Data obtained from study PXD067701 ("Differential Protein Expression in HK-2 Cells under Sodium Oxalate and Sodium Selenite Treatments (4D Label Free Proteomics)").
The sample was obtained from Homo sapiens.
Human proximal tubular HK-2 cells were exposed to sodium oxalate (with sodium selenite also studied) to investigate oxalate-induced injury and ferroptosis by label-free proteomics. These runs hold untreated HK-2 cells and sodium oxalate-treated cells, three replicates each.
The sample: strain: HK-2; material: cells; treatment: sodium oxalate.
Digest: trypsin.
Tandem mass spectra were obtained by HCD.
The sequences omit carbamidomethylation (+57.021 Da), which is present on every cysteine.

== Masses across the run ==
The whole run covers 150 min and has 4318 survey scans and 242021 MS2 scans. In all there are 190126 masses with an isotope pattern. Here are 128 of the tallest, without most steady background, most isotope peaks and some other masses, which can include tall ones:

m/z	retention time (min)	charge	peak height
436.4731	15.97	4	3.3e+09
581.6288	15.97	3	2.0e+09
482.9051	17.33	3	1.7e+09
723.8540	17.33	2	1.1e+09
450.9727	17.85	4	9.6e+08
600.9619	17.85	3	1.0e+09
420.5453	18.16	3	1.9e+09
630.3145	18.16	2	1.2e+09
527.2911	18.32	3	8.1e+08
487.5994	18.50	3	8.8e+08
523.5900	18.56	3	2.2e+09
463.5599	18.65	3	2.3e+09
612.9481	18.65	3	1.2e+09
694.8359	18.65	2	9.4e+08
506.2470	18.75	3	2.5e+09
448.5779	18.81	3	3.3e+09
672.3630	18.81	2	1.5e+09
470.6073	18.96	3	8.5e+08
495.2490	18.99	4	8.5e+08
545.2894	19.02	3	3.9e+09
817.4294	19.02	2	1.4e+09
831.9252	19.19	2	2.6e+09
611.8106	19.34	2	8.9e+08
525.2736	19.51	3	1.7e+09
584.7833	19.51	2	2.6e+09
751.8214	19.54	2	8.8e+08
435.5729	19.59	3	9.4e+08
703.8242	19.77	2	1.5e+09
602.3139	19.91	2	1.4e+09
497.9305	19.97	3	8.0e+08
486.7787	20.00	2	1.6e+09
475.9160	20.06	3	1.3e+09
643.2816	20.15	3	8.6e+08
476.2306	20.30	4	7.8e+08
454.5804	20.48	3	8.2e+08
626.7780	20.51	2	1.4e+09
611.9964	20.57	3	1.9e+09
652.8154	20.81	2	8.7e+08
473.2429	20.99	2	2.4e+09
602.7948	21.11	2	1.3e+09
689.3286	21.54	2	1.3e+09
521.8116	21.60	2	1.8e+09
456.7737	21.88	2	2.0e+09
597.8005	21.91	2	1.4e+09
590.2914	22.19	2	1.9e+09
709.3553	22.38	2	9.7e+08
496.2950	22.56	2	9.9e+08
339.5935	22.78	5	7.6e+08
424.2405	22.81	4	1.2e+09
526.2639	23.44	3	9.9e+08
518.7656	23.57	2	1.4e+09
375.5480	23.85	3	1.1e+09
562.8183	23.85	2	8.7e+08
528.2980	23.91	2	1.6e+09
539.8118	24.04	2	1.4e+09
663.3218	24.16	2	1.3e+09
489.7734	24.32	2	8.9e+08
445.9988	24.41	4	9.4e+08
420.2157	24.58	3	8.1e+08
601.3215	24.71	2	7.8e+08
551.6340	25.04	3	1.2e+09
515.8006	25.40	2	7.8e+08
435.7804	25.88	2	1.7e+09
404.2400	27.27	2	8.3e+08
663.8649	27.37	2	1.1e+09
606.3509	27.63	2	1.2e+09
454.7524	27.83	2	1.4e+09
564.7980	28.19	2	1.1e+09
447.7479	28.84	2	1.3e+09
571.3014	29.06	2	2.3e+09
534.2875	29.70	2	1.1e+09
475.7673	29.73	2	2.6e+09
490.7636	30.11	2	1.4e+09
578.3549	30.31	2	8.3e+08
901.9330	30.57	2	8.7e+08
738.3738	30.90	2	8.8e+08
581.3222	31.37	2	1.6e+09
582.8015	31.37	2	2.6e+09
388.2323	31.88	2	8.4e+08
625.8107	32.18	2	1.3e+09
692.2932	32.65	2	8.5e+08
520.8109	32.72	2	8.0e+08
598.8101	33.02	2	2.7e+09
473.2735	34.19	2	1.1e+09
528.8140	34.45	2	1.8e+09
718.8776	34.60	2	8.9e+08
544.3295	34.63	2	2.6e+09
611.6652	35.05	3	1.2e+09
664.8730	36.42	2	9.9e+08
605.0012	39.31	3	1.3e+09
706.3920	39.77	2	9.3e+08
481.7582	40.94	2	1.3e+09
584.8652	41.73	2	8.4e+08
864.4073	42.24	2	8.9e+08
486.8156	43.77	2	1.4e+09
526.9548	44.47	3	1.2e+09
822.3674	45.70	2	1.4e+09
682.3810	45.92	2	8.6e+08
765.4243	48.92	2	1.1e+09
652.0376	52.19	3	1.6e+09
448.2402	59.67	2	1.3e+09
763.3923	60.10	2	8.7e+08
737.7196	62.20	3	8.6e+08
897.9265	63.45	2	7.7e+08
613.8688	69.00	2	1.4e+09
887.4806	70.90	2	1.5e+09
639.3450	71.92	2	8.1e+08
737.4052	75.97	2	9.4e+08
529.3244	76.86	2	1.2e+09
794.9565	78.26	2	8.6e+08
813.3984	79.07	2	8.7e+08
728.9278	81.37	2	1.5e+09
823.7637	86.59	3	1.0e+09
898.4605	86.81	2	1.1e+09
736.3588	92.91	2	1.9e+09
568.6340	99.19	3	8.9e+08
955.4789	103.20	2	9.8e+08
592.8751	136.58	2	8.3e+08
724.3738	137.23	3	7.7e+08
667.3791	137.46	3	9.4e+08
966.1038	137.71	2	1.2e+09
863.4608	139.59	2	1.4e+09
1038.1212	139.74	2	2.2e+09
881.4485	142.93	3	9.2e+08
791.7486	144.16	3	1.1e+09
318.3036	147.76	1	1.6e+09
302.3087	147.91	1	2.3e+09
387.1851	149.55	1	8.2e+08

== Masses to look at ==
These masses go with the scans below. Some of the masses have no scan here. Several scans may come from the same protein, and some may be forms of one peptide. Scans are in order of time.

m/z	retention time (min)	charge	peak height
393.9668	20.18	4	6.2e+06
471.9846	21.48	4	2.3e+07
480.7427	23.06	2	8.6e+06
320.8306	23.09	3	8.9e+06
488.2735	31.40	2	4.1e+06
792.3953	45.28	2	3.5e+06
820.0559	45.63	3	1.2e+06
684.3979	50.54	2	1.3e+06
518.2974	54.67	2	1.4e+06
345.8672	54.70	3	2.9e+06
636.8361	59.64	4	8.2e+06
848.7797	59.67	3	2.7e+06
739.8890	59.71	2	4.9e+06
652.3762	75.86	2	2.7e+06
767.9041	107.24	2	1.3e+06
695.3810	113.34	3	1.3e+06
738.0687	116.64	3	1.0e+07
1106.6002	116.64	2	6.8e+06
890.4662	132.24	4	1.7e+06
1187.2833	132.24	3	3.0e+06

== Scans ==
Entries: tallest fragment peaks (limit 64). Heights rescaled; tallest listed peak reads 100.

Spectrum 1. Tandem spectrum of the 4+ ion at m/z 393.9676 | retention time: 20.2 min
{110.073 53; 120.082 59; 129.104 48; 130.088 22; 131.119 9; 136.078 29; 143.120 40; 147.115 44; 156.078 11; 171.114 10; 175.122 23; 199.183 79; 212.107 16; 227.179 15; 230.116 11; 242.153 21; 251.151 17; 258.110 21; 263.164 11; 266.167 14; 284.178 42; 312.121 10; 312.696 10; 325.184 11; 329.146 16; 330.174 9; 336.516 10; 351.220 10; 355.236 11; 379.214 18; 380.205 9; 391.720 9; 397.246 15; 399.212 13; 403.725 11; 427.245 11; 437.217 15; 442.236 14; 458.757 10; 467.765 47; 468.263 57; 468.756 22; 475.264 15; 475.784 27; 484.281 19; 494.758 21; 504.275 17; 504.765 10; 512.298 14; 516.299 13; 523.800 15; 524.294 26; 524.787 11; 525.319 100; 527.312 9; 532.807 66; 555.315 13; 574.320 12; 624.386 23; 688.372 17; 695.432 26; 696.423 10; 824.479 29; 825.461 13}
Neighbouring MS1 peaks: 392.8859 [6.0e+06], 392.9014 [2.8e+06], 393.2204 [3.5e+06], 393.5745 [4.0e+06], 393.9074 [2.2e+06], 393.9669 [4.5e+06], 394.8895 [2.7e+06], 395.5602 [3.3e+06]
Fragment assignments:
mz,ion
110.073,imm. H
175.122,y1
325.184,y5(2+)
399.212,y3
437.217,b5-H2O
494.758,y8-NH3(2+)
512.298,y4
What it could be:
1. QPTAGLQDLHIHSR - 40%
From: Adhesion G-protein coupled receptor G1 (ADGRG1, Q9Y653), if the peptide is right

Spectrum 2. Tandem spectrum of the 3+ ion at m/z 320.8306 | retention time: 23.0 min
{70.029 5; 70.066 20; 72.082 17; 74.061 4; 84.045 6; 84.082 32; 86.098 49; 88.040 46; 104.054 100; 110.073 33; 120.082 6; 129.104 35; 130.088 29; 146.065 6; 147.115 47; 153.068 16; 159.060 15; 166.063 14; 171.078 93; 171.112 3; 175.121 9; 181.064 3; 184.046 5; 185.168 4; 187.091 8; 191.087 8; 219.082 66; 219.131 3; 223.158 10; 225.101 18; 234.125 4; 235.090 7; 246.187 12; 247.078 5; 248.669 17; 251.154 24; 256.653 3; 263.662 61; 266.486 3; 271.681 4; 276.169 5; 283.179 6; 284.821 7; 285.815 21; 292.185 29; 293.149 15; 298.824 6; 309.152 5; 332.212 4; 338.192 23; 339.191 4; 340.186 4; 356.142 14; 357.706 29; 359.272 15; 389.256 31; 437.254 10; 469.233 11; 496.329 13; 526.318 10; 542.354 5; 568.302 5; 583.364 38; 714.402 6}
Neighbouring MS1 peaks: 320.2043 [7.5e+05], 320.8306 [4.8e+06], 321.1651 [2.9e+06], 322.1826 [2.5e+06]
Fragment assignments:
mz,ion
72.082,imm. V
74.061,y1(2+)
84.082,imm. K-NH3
86.098,imm. L/I
88.040,a1
104.054,imm. M
110.073,imm. H
129.104,y1-H2O
130.088,y1-NH3
147.115,y1
219.082,a2
223.158,int(HL-CO)
225.101,int(SH)
246.187,y2
247.078,b2
248.669,y4(2+)
251.154,int(HL)
283.179,y5-H2O(2+)
292.185,y5(2+)
356.142,int(MSH)
357.706,y6(2+)
359.272,y3
437.254,int(SHLV)
496.329,y4
583.364,y5
714.402,y6
What it could be:
1. DMMSHLVK - 98%
From: DNA replication licensing factor MCM5 (MCM5, P33992)

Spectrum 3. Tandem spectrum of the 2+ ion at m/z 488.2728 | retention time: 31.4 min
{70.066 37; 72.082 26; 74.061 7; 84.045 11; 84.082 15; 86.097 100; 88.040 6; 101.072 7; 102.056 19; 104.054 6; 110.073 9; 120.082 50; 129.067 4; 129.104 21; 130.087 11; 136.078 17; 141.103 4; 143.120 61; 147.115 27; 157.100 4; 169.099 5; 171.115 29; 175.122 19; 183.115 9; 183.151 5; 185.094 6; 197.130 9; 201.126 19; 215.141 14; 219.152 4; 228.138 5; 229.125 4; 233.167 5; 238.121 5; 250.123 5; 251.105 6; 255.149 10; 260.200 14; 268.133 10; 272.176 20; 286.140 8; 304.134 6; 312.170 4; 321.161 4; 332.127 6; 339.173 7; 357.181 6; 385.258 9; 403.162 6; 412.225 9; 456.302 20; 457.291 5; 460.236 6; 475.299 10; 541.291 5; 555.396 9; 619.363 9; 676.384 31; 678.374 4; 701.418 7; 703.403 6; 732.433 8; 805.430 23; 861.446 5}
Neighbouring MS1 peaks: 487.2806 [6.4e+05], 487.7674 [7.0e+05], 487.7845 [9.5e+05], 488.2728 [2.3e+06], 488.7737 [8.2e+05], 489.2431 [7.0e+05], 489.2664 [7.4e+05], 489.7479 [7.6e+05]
Fragment assignments:
mz,ion
70.066,imm. P
84.045,imm. E-H2O
86.097,imm. L/I
102.056,imm. E
136.078,imm. Y
143.120,a2
171.115,b2
175.122,y1
255.149,y2-NH3
272.176,y2
339.173,b4-H2O
357.181,b4
385.258,y3
456.302,y4
619.363,y5
676.384,y6
805.430,y7
What it could be:
1. GLEGYALPR - 99%
From: DNA replication licensing factor MCM5 (MCM5, P33992)

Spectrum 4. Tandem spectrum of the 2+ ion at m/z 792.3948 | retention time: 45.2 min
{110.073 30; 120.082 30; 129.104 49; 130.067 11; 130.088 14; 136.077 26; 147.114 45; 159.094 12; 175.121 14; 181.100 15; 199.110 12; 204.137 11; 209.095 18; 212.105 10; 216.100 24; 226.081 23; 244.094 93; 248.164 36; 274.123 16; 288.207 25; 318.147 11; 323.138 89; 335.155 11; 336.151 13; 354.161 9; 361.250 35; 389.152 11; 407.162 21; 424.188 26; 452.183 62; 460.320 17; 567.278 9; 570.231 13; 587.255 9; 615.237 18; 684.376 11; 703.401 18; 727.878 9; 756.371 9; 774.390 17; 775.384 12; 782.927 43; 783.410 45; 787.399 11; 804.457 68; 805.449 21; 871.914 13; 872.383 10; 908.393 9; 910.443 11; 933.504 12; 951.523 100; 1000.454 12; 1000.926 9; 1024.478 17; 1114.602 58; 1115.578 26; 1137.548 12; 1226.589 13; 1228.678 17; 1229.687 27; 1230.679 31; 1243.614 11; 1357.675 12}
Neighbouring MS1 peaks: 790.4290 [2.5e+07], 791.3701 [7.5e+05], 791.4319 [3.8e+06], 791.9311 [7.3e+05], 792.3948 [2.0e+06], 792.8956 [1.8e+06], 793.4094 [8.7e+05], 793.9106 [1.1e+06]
Fragment assignments:
mz,ion
120.082,imm. F
129.104,y1-H2O
130.088,y1-NH3
136.077,imm. Y
147.114,y1
199.110,a2
209.095,b2-H2O
212.105,int(PN)
216.100,int(TN)
244.094,int(NE)
248.164,y2
323.138,b3-H2O
361.250,y3
389.152,int(NEY-H2O)
407.162,int(NEY)
452.183,b4-H2O
460.320,y4
615.237,b5-H2O
703.401,y6
727.878,y12(2+)
804.457,y7
933.504,y8-H2O
951.523,y8
1114.602,y9
1226.589,y10-NH3
1243.614,y10
1357.675,y11
What it could be:
1. EPNEYFTNEVLTK - 99%
From: Nucleosome assembly protein 1-like 1 (NAP1L1, P55209)

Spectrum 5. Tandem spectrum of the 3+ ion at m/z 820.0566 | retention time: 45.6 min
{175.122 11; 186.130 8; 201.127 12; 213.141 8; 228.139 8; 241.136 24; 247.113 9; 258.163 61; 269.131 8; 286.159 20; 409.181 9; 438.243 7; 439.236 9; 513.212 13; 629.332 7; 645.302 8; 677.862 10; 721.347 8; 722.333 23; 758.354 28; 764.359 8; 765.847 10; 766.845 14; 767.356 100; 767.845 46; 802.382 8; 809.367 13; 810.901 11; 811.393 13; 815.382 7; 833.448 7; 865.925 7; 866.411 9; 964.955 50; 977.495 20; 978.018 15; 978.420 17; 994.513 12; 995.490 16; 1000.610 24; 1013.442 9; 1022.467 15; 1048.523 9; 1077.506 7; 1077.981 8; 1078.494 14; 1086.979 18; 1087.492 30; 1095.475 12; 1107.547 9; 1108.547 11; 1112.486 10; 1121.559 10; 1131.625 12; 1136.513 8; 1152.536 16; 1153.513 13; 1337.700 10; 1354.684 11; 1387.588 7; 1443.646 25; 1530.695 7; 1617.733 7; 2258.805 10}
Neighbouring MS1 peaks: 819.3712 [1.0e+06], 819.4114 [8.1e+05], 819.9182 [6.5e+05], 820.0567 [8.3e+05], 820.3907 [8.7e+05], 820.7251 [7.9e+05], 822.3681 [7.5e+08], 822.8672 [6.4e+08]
Fragment assignments:
mz,ion
175.122,y1
258.163,a2
286.159,b2
645.302,y11(2+)
721.347,y6
722.333,y13(2+)
765.847,y14(2+)
809.367,y15(2+)
964.955,y18(2+)
1013.442,y19-H2O(2+)
1022.467,y19(2+)
1077.981,y20-H2O(2+)
1078.494,y20-NH3(2+)
1086.979,y20(2+)
1136.513,y21(2+)
1152.536,y10
1443.646,y13
1530.695,y14
1617.733,y15
What it could be:
1. WVEDPTLSSPGHWSSAGCETVR - 90%
From: Adhesion G-protein coupled receptor G1 (ADGRG1, Q9Y653)

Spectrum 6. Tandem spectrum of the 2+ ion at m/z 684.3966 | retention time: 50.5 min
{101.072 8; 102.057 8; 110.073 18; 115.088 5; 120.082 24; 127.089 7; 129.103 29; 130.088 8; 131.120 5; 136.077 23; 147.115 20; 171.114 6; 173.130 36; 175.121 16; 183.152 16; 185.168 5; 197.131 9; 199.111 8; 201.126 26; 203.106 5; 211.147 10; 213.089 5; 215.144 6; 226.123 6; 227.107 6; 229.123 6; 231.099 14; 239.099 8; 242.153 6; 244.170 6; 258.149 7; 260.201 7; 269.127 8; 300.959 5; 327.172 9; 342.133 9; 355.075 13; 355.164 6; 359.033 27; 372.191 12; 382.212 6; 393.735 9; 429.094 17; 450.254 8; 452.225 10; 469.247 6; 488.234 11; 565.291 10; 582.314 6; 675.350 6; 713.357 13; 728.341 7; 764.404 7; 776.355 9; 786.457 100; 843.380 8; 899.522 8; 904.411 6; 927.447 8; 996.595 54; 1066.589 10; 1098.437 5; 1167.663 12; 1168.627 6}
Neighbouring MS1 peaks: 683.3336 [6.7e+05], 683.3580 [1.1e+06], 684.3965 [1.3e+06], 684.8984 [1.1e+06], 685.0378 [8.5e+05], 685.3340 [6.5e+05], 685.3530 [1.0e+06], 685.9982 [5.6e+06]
Fragment assignments:
mz,ion
173.130,a2
175.121,y1
201.126,b2
258.149,b3
269.127,int(GNP)
355.164,b4-NH3
372.191,b4
382.212,int(IGNP)
393.735,y8(2+)
452.225,b5-NH3
469.247,b5
786.457,y8
996.595,y10
1167.663,y12
What it could be:
1. SIGNPIPTVVSGAR - 75%
From: SR-related and CTD-associated factor 4 (SCAF4, O95104), if the peptide is right

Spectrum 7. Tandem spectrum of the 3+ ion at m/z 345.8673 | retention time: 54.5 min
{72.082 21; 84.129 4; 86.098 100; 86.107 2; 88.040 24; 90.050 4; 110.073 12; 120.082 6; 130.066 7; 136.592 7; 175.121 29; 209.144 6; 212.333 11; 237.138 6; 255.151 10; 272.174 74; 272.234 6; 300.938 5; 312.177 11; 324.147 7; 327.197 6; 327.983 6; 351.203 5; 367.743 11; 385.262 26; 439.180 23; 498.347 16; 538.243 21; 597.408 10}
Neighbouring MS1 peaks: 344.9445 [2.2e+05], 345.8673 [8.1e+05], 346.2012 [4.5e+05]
Fragment assignments:
mz,ion
72.082,imm. V
86.098,imm. L/I
88.040,a1
110.073,imm. H
136.592,y2(2+)
175.121,y1
209.144,int(HV-CO)
237.138,int(HV)
255.151,y2-NH3
272.174,y2
367.743,y6(2+)
385.262,y3
439.180,b3
498.347,y4
538.243,b4
597.408,y5
What it could be:
1. DWHVILPR - 99%
From: Isoform 1 of Ubiquitin-conjugating enzyme E2 variant 1 (UBE2V1, Q13404-1) (or a close relative)

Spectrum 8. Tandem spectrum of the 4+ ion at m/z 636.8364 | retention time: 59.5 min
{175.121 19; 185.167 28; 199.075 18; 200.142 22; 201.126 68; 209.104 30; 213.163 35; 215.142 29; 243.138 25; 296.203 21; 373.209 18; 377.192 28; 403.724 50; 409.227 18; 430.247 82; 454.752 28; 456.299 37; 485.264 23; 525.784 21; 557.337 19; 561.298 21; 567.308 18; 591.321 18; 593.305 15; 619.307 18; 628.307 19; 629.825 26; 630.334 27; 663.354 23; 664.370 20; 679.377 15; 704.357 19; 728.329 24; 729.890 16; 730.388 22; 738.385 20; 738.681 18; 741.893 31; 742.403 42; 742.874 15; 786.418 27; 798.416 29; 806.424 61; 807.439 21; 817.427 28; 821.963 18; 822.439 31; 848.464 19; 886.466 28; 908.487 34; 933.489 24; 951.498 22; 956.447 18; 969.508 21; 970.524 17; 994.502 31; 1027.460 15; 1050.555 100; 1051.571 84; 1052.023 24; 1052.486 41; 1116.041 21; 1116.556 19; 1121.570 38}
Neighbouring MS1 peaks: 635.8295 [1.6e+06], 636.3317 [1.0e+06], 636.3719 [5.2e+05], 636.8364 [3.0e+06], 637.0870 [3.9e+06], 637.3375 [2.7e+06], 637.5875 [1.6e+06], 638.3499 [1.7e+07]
Fragment assignments:
mz,ion
175.121,y1
201.126,b2
296.203,b3-H2O
403.724,y8(2+)
430.247,y4
525.784,y10(2+)
561.298,y11(2+)
567.308,y5
591.321,y17(3+)
629.825,y12(2+)
663.354,y19(3+)
679.377,y13(2+)
729.890,y14(2+)
730.388,y14(2+) isotope
786.418,y15(2+)
806.424,y8
821.963,y16(2+)
886.466,y17(2+)
994.502,y19(2+)
1050.555,y10
1116.041,y21(2+)
1121.570,y11
What it could be:
1. ISIENSEEALTVHAPFPAAHPASR - 99%
From: Adhesion G-protein coupled receptor G1 (ADGRG1, Q9Y653)

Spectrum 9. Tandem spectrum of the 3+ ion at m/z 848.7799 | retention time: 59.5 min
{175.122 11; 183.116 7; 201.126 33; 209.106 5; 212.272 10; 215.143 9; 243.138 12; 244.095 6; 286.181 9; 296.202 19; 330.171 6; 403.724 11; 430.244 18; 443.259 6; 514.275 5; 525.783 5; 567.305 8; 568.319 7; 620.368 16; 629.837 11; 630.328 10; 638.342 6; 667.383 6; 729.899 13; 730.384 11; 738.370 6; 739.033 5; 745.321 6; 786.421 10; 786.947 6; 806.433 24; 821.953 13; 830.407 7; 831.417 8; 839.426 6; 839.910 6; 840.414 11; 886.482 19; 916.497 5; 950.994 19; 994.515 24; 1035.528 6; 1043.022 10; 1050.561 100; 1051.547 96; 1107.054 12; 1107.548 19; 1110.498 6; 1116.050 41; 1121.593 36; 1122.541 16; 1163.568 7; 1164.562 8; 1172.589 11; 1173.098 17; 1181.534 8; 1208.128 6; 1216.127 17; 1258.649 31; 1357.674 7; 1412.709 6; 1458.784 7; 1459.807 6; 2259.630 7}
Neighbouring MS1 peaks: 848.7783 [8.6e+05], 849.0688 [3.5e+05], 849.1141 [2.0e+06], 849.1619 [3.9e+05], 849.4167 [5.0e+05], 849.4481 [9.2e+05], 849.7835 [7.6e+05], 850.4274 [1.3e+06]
Same neutral mass as scan 8, at another charge and at about the same time. The peaks in common include that scan's y11, y12(2+), y14(2+), y15(2+), y16(2+), y17(2+), y19(2+) and y21(2+).
Fragment assignments:
mz,ion
175.122,y1
183.116,b2-H2O
201.126,b2
209.106,int(HA)
215.143,int(LT)
243.138,int(IE)
244.095,int(EN)
286.181,int(ALT)
296.202,b3-H2O
330.171,int(SIE)
403.724,y8(2+)
430.244,y4
443.259,b4
525.783,y10(2+)
567.305,y5
629.837,y12(2+)
638.342,y6
729.899,y14(2+)
786.421,y15(2+)
806.433,y8
821.953,y16(2+)
886.482,y17(2+)
950.994,y18(2+)
994.515,y19(2+)
1043.022,y20-NH3(2+)
1050.561,y10
1051.547,y20(2+)
1107.054,y21-H2O(2+)
1107.548,y21-NH3(2+)
1116.050,y21(2+)
1121.593,y11
1172.589,y22(2+)
1173.098,y22(2+) isotope
1216.127,y23(2+)
1258.649,y12
1458.784,y14
What it could be:
1. ISIENSEEALTVHAPFPAAHPASR - 99%
From: Adhesion G-protein coupled receptor G1 (ADGRG1, Q9Y653)

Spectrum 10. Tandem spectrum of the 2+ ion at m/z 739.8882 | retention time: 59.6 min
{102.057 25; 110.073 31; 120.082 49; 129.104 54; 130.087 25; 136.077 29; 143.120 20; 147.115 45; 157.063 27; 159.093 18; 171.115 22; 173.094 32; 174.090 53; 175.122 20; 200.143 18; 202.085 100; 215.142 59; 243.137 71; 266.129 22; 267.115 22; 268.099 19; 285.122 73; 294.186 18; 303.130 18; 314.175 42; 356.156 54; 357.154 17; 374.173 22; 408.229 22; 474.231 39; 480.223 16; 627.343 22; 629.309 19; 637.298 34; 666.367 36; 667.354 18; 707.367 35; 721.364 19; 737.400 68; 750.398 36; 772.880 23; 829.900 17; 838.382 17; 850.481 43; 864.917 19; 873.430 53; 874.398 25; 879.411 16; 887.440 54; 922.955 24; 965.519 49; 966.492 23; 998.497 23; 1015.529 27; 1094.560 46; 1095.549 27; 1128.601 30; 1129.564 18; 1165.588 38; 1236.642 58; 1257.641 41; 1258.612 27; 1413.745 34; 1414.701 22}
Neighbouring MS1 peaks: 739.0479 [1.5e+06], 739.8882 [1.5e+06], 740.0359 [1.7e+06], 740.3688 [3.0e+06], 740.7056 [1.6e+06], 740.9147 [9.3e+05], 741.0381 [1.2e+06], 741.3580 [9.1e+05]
Fragment assignments:
mz,ion
102.057,imm. E
136.077,imm. Y
175.122,y1
215.142,a2
243.137,b2
314.175,b3
666.367,y5
737.400,y6
850.481,y7
965.519,y8
1094.560,y9
1165.588,y10
1236.642,y11
What it could be:
1. LEAAEDIAYQLSR - 99%
From: Prohibitin 1 (PHB1, P35232)

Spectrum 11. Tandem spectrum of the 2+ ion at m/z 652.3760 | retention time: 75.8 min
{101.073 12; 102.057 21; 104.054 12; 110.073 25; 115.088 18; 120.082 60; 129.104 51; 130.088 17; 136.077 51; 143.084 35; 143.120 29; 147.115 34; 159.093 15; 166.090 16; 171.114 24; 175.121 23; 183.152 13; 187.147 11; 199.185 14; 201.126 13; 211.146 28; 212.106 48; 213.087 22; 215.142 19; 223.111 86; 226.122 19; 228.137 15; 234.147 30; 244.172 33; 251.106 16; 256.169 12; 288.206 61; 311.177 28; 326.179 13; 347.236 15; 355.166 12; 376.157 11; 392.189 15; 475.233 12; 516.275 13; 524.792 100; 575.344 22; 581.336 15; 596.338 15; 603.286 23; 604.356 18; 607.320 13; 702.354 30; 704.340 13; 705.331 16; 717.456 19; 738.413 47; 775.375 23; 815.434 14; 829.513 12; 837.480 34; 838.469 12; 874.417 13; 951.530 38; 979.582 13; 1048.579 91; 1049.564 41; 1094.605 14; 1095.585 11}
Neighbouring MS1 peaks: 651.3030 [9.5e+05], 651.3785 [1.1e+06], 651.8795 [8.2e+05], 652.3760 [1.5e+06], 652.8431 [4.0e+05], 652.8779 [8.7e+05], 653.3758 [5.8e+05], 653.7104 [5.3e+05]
Fragment assignments:
mz,ion
102.057,imm. E
115.088,a2
129.104,y1-H2O
130.088,y1-NH3
136.077,imm. Y
143.084,b2
147.115,y1
234.147,y2
256.169,b3
311.177,int(PNV)
347.236,y3
392.189,int(VYE)
516.275,y9-NH3(2+)
524.792,y9(2+)
575.344,y5
581.336,y10(2+)
603.286,int(PNVYE)
702.354,int(PNVYEV)
738.413,y6
837.480,y7
951.530,y8
1048.579,y9
What it could be:
1. AALPNVYEVISK - 99%
From: DNA replication licensing factor MCM5 (MCM5, P33992)

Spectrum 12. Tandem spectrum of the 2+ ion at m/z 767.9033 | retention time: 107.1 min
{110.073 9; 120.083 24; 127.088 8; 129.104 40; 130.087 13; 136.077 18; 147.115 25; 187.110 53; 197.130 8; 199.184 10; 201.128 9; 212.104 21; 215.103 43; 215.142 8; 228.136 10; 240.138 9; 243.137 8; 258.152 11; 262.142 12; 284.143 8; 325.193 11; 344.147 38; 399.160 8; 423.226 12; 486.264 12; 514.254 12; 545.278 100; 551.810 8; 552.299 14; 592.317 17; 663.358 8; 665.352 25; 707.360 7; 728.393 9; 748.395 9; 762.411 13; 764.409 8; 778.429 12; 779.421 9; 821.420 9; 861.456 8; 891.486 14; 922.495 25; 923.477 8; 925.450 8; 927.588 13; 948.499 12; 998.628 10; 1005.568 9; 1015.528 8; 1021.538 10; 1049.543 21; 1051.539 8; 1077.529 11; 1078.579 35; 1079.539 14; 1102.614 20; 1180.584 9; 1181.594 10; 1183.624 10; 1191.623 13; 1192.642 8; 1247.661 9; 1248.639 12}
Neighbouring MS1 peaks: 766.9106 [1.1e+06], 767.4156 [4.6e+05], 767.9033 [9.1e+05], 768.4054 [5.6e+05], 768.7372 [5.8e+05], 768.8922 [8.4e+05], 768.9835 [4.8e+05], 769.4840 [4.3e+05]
Fragment assignments:
mz,ion
129.104,y1-H2O
130.087,y1-NH3
136.077,imm. Y
147.115,y1
187.110,a2
215.103,b2
262.142,y2
344.147,b3
514.254,b5
545.278,y4
821.420,y6
1021.538,y8
1078.579,y9
1191.623,y10
What it could be:
1. DVELGVTYIPWDK - 99%
From: SR-related and CTD-associated factor 4 (SCAF4, O95104)

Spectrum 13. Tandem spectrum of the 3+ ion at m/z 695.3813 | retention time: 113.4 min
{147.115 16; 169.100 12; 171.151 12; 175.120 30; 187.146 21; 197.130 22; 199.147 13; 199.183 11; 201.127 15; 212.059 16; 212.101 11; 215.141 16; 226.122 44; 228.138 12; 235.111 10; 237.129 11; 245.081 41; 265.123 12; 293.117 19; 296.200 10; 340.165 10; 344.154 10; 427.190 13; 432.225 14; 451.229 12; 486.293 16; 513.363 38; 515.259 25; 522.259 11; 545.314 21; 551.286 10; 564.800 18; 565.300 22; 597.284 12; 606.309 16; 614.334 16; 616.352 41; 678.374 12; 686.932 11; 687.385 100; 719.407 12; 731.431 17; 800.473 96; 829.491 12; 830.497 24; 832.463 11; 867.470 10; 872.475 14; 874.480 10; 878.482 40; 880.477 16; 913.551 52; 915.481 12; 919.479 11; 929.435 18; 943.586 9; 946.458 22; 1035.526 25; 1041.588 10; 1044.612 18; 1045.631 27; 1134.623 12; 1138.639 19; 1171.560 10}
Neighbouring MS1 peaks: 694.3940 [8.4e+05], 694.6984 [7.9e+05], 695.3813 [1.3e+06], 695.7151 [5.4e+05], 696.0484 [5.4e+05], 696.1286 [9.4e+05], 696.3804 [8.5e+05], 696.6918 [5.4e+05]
Fragment assignments:
mz,ion
175.120,y1
187.146,a2
197.130,b2-H2O
215.141,b2
296.200,b3-H2O
340.165,int(QNP)
432.225,y3
545.314,y4
616.352,y5
687.385,y6
800.473,y7
913.551,y8
929.435,b8-NH3
946.458,b8
1041.588,y9
1138.639,y10
1171.560,b10
What it could be:
1. LTVQMMQNPQILAALQER - 99%
From: Nucleosome assembly protein 1-like 1 (NAP1L1, P55209)

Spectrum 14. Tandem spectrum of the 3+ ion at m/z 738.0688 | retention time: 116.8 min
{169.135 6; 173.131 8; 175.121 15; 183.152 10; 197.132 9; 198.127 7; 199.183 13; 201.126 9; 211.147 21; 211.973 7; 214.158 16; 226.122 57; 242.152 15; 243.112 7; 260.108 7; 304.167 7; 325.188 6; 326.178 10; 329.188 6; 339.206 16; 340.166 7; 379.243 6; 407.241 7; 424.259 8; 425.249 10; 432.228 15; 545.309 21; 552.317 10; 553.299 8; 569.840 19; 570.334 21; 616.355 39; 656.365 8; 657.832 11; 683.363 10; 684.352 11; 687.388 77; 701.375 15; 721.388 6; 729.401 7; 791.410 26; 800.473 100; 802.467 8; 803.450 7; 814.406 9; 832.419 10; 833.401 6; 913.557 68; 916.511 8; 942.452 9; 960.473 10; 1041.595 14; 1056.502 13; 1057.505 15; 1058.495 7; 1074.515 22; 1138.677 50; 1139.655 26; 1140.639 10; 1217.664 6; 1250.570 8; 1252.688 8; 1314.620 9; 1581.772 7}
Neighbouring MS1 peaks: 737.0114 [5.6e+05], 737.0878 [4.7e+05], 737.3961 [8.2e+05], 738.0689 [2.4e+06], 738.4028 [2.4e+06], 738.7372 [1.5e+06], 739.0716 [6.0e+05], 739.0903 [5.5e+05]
Compared with scan 13, the neutral mass is about 128.06 Da heavier. Recurring here: scan 13's y1, y3, y4, y5, y6, y7 and y8. Shifted by that mass: that scan's b8 to 1074.515 (b9 here).
Fragment assignments:
mz,ion
173.131,int(TV-CO)
175.121,y1
198.127,int(PQ-CO)
201.126,int(TV)
214.158,a2
226.122,int(PQ)
242.152,b2
243.112,int(QN)
260.108,int(QM)
304.167,y2
325.188,b3-H2O
326.178,b3-NH3
329.188,int(TVQ)
339.206,int(PQI)
340.166,int(QNP)
424.259,b4-H2O
425.249,b4-NH3
432.228,y3
545.309,y4
552.317,b5-H2O
553.299,b5-NH3
569.840,y10(2+)
570.334,b5
616.355,y5
683.363,b6-H2O
684.352,b6-NH3
687.388,y6
701.375,b6
800.473,y7
814.406,b7-H2O
832.419,b7
913.557,y8
942.452,b8-H2O
960.473,b8
1056.502,b9-H2O
1057.505,b9-NH3
1074.515,b9
1138.677,y10
What it could be:
1. QLTVQMMQNPQILAALQER - 99%
From: Nucleosome assembly protein 1-like 1 (NAP1L1, P55209)

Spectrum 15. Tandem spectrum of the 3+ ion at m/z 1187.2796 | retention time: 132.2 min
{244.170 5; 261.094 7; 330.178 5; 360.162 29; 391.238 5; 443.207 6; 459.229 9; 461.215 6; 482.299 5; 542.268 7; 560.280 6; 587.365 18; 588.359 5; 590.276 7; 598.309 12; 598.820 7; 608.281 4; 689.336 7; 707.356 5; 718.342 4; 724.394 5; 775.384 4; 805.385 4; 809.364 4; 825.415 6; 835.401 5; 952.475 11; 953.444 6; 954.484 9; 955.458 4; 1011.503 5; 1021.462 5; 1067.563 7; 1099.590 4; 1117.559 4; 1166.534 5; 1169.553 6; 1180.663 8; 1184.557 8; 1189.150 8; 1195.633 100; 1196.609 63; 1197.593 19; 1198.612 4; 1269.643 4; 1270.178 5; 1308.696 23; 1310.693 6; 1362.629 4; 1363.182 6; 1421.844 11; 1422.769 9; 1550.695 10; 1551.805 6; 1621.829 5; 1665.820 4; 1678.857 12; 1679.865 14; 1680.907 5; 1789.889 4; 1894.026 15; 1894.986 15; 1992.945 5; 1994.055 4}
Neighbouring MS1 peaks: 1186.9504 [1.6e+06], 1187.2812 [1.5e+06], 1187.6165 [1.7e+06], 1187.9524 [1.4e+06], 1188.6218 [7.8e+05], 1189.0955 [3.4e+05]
Fragment assignments: none
What it could be: unassigned

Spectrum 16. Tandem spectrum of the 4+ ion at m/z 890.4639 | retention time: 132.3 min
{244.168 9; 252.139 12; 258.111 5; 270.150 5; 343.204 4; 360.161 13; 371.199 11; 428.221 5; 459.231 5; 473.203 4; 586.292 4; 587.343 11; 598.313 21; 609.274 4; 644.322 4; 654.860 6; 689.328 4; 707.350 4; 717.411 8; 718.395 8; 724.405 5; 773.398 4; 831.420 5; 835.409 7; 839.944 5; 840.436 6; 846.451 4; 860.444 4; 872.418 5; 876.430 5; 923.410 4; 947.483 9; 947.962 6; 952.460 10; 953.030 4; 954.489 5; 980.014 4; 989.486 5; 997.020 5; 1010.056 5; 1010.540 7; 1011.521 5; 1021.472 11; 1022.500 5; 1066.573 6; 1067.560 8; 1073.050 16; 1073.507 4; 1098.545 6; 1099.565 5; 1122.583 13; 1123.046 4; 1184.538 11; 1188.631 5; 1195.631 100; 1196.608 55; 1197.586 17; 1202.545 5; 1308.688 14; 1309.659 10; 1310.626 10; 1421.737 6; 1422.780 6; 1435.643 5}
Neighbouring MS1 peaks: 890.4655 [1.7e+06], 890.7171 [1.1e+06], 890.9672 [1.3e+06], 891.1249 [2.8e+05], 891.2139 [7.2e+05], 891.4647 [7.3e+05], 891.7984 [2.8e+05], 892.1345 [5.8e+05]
Fragment assignments:
mz,ion
244.168,y2
258.111,int(GAE)
360.161,b3
459.231,b4
598.313,y11(2+)
654.860,y12(2+)
689.328,b6-H2O
707.350,b6
724.405,y6
831.420,y16-NH3(2+)
835.409,b7
839.944,y16(2+)
947.483,y18(2+)
954.489,y8
997.020,y19(2+)
1011.521,y9
1021.472,b9
1098.545,y10
1184.538,b10
1195.631,y11
1308.688,y12
1435.643,b13-H2O
What it could be:
1. VMEVTFQGEYPATLVSQGAEIIPSGTEHPVFPK - 99%
From: FMR1-interacting protein NUFIP2 (NUFIP2, Q7Z417)

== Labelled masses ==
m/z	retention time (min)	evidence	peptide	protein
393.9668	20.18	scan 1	QPTAGLQDLHIHSR (only a guess)	ADGRG1, if the peptide is right
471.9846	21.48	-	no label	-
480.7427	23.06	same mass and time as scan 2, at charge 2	DMMSHLVK	MCM5
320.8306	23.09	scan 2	DMMSHLVK	MCM5
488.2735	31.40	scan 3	GLEGYALPR	MCM5
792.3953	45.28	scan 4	EPNEYFTNEVLTK	NAP1L1
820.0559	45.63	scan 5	WVEDPTLSSPGHWSSAGCETVR	ADGRG1
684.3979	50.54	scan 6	SIGNPIPTVVSGAR (uncertain)	SCAF4, if the peptide is right
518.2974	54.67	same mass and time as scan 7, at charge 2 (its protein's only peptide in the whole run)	DWHVILPR	UBE2V1 (or a close relative) (rests on one peptide)
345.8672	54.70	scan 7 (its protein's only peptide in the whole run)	DWHVILPR	UBE2V1 (or a close relative) (rests on one peptide)
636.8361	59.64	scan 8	ISIENSEEALTVHAPFPAAHPASR	ADGRG1
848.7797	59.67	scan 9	ISIENSEEALTVHAPFPAAHPASR	ADGRG1
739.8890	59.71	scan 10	LEAAEDIAYQLSR	PHB1
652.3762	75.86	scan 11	AALPNVYEVISK	MCM5
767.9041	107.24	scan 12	DVELGVTYIPWDK	SCAF4
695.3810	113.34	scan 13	LTVQMMQNPQILAALQER	NAP1L1
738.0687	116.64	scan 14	QLTVQMMQNPQILAALQER	NAP1L1
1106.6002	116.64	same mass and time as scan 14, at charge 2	QLTVQMMQNPQILAALQER	NAP1L1
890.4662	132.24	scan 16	VMEVTFQGEYPATLVSQGAEIIPSGTEHPVFPK	NUFIP2
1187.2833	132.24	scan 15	no label	-

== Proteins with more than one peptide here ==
- Scans 2, 3 and 11: 3 peptides of DNA replication licensing factor MCM5 (MCM5, P33992). These scans cover residues 143-150, 187-195 and 326-337 of its 734 residues.
- Scans 4, 13 and 14: 3 peptides of Nucleosome assembly protein 1-like 1 (NAP1L1, P55209). These scans cover residues 37-55 and 219-231 of its 391 residues.
- Scans 5, 8 and 9: 2 peptides of Adhesion G-protein coupled receptor G1 (ADGRG1, Q9Y653). These scans cover residues 56-79 and 349-370 of its 693 residues. Scan 1 may belong here too.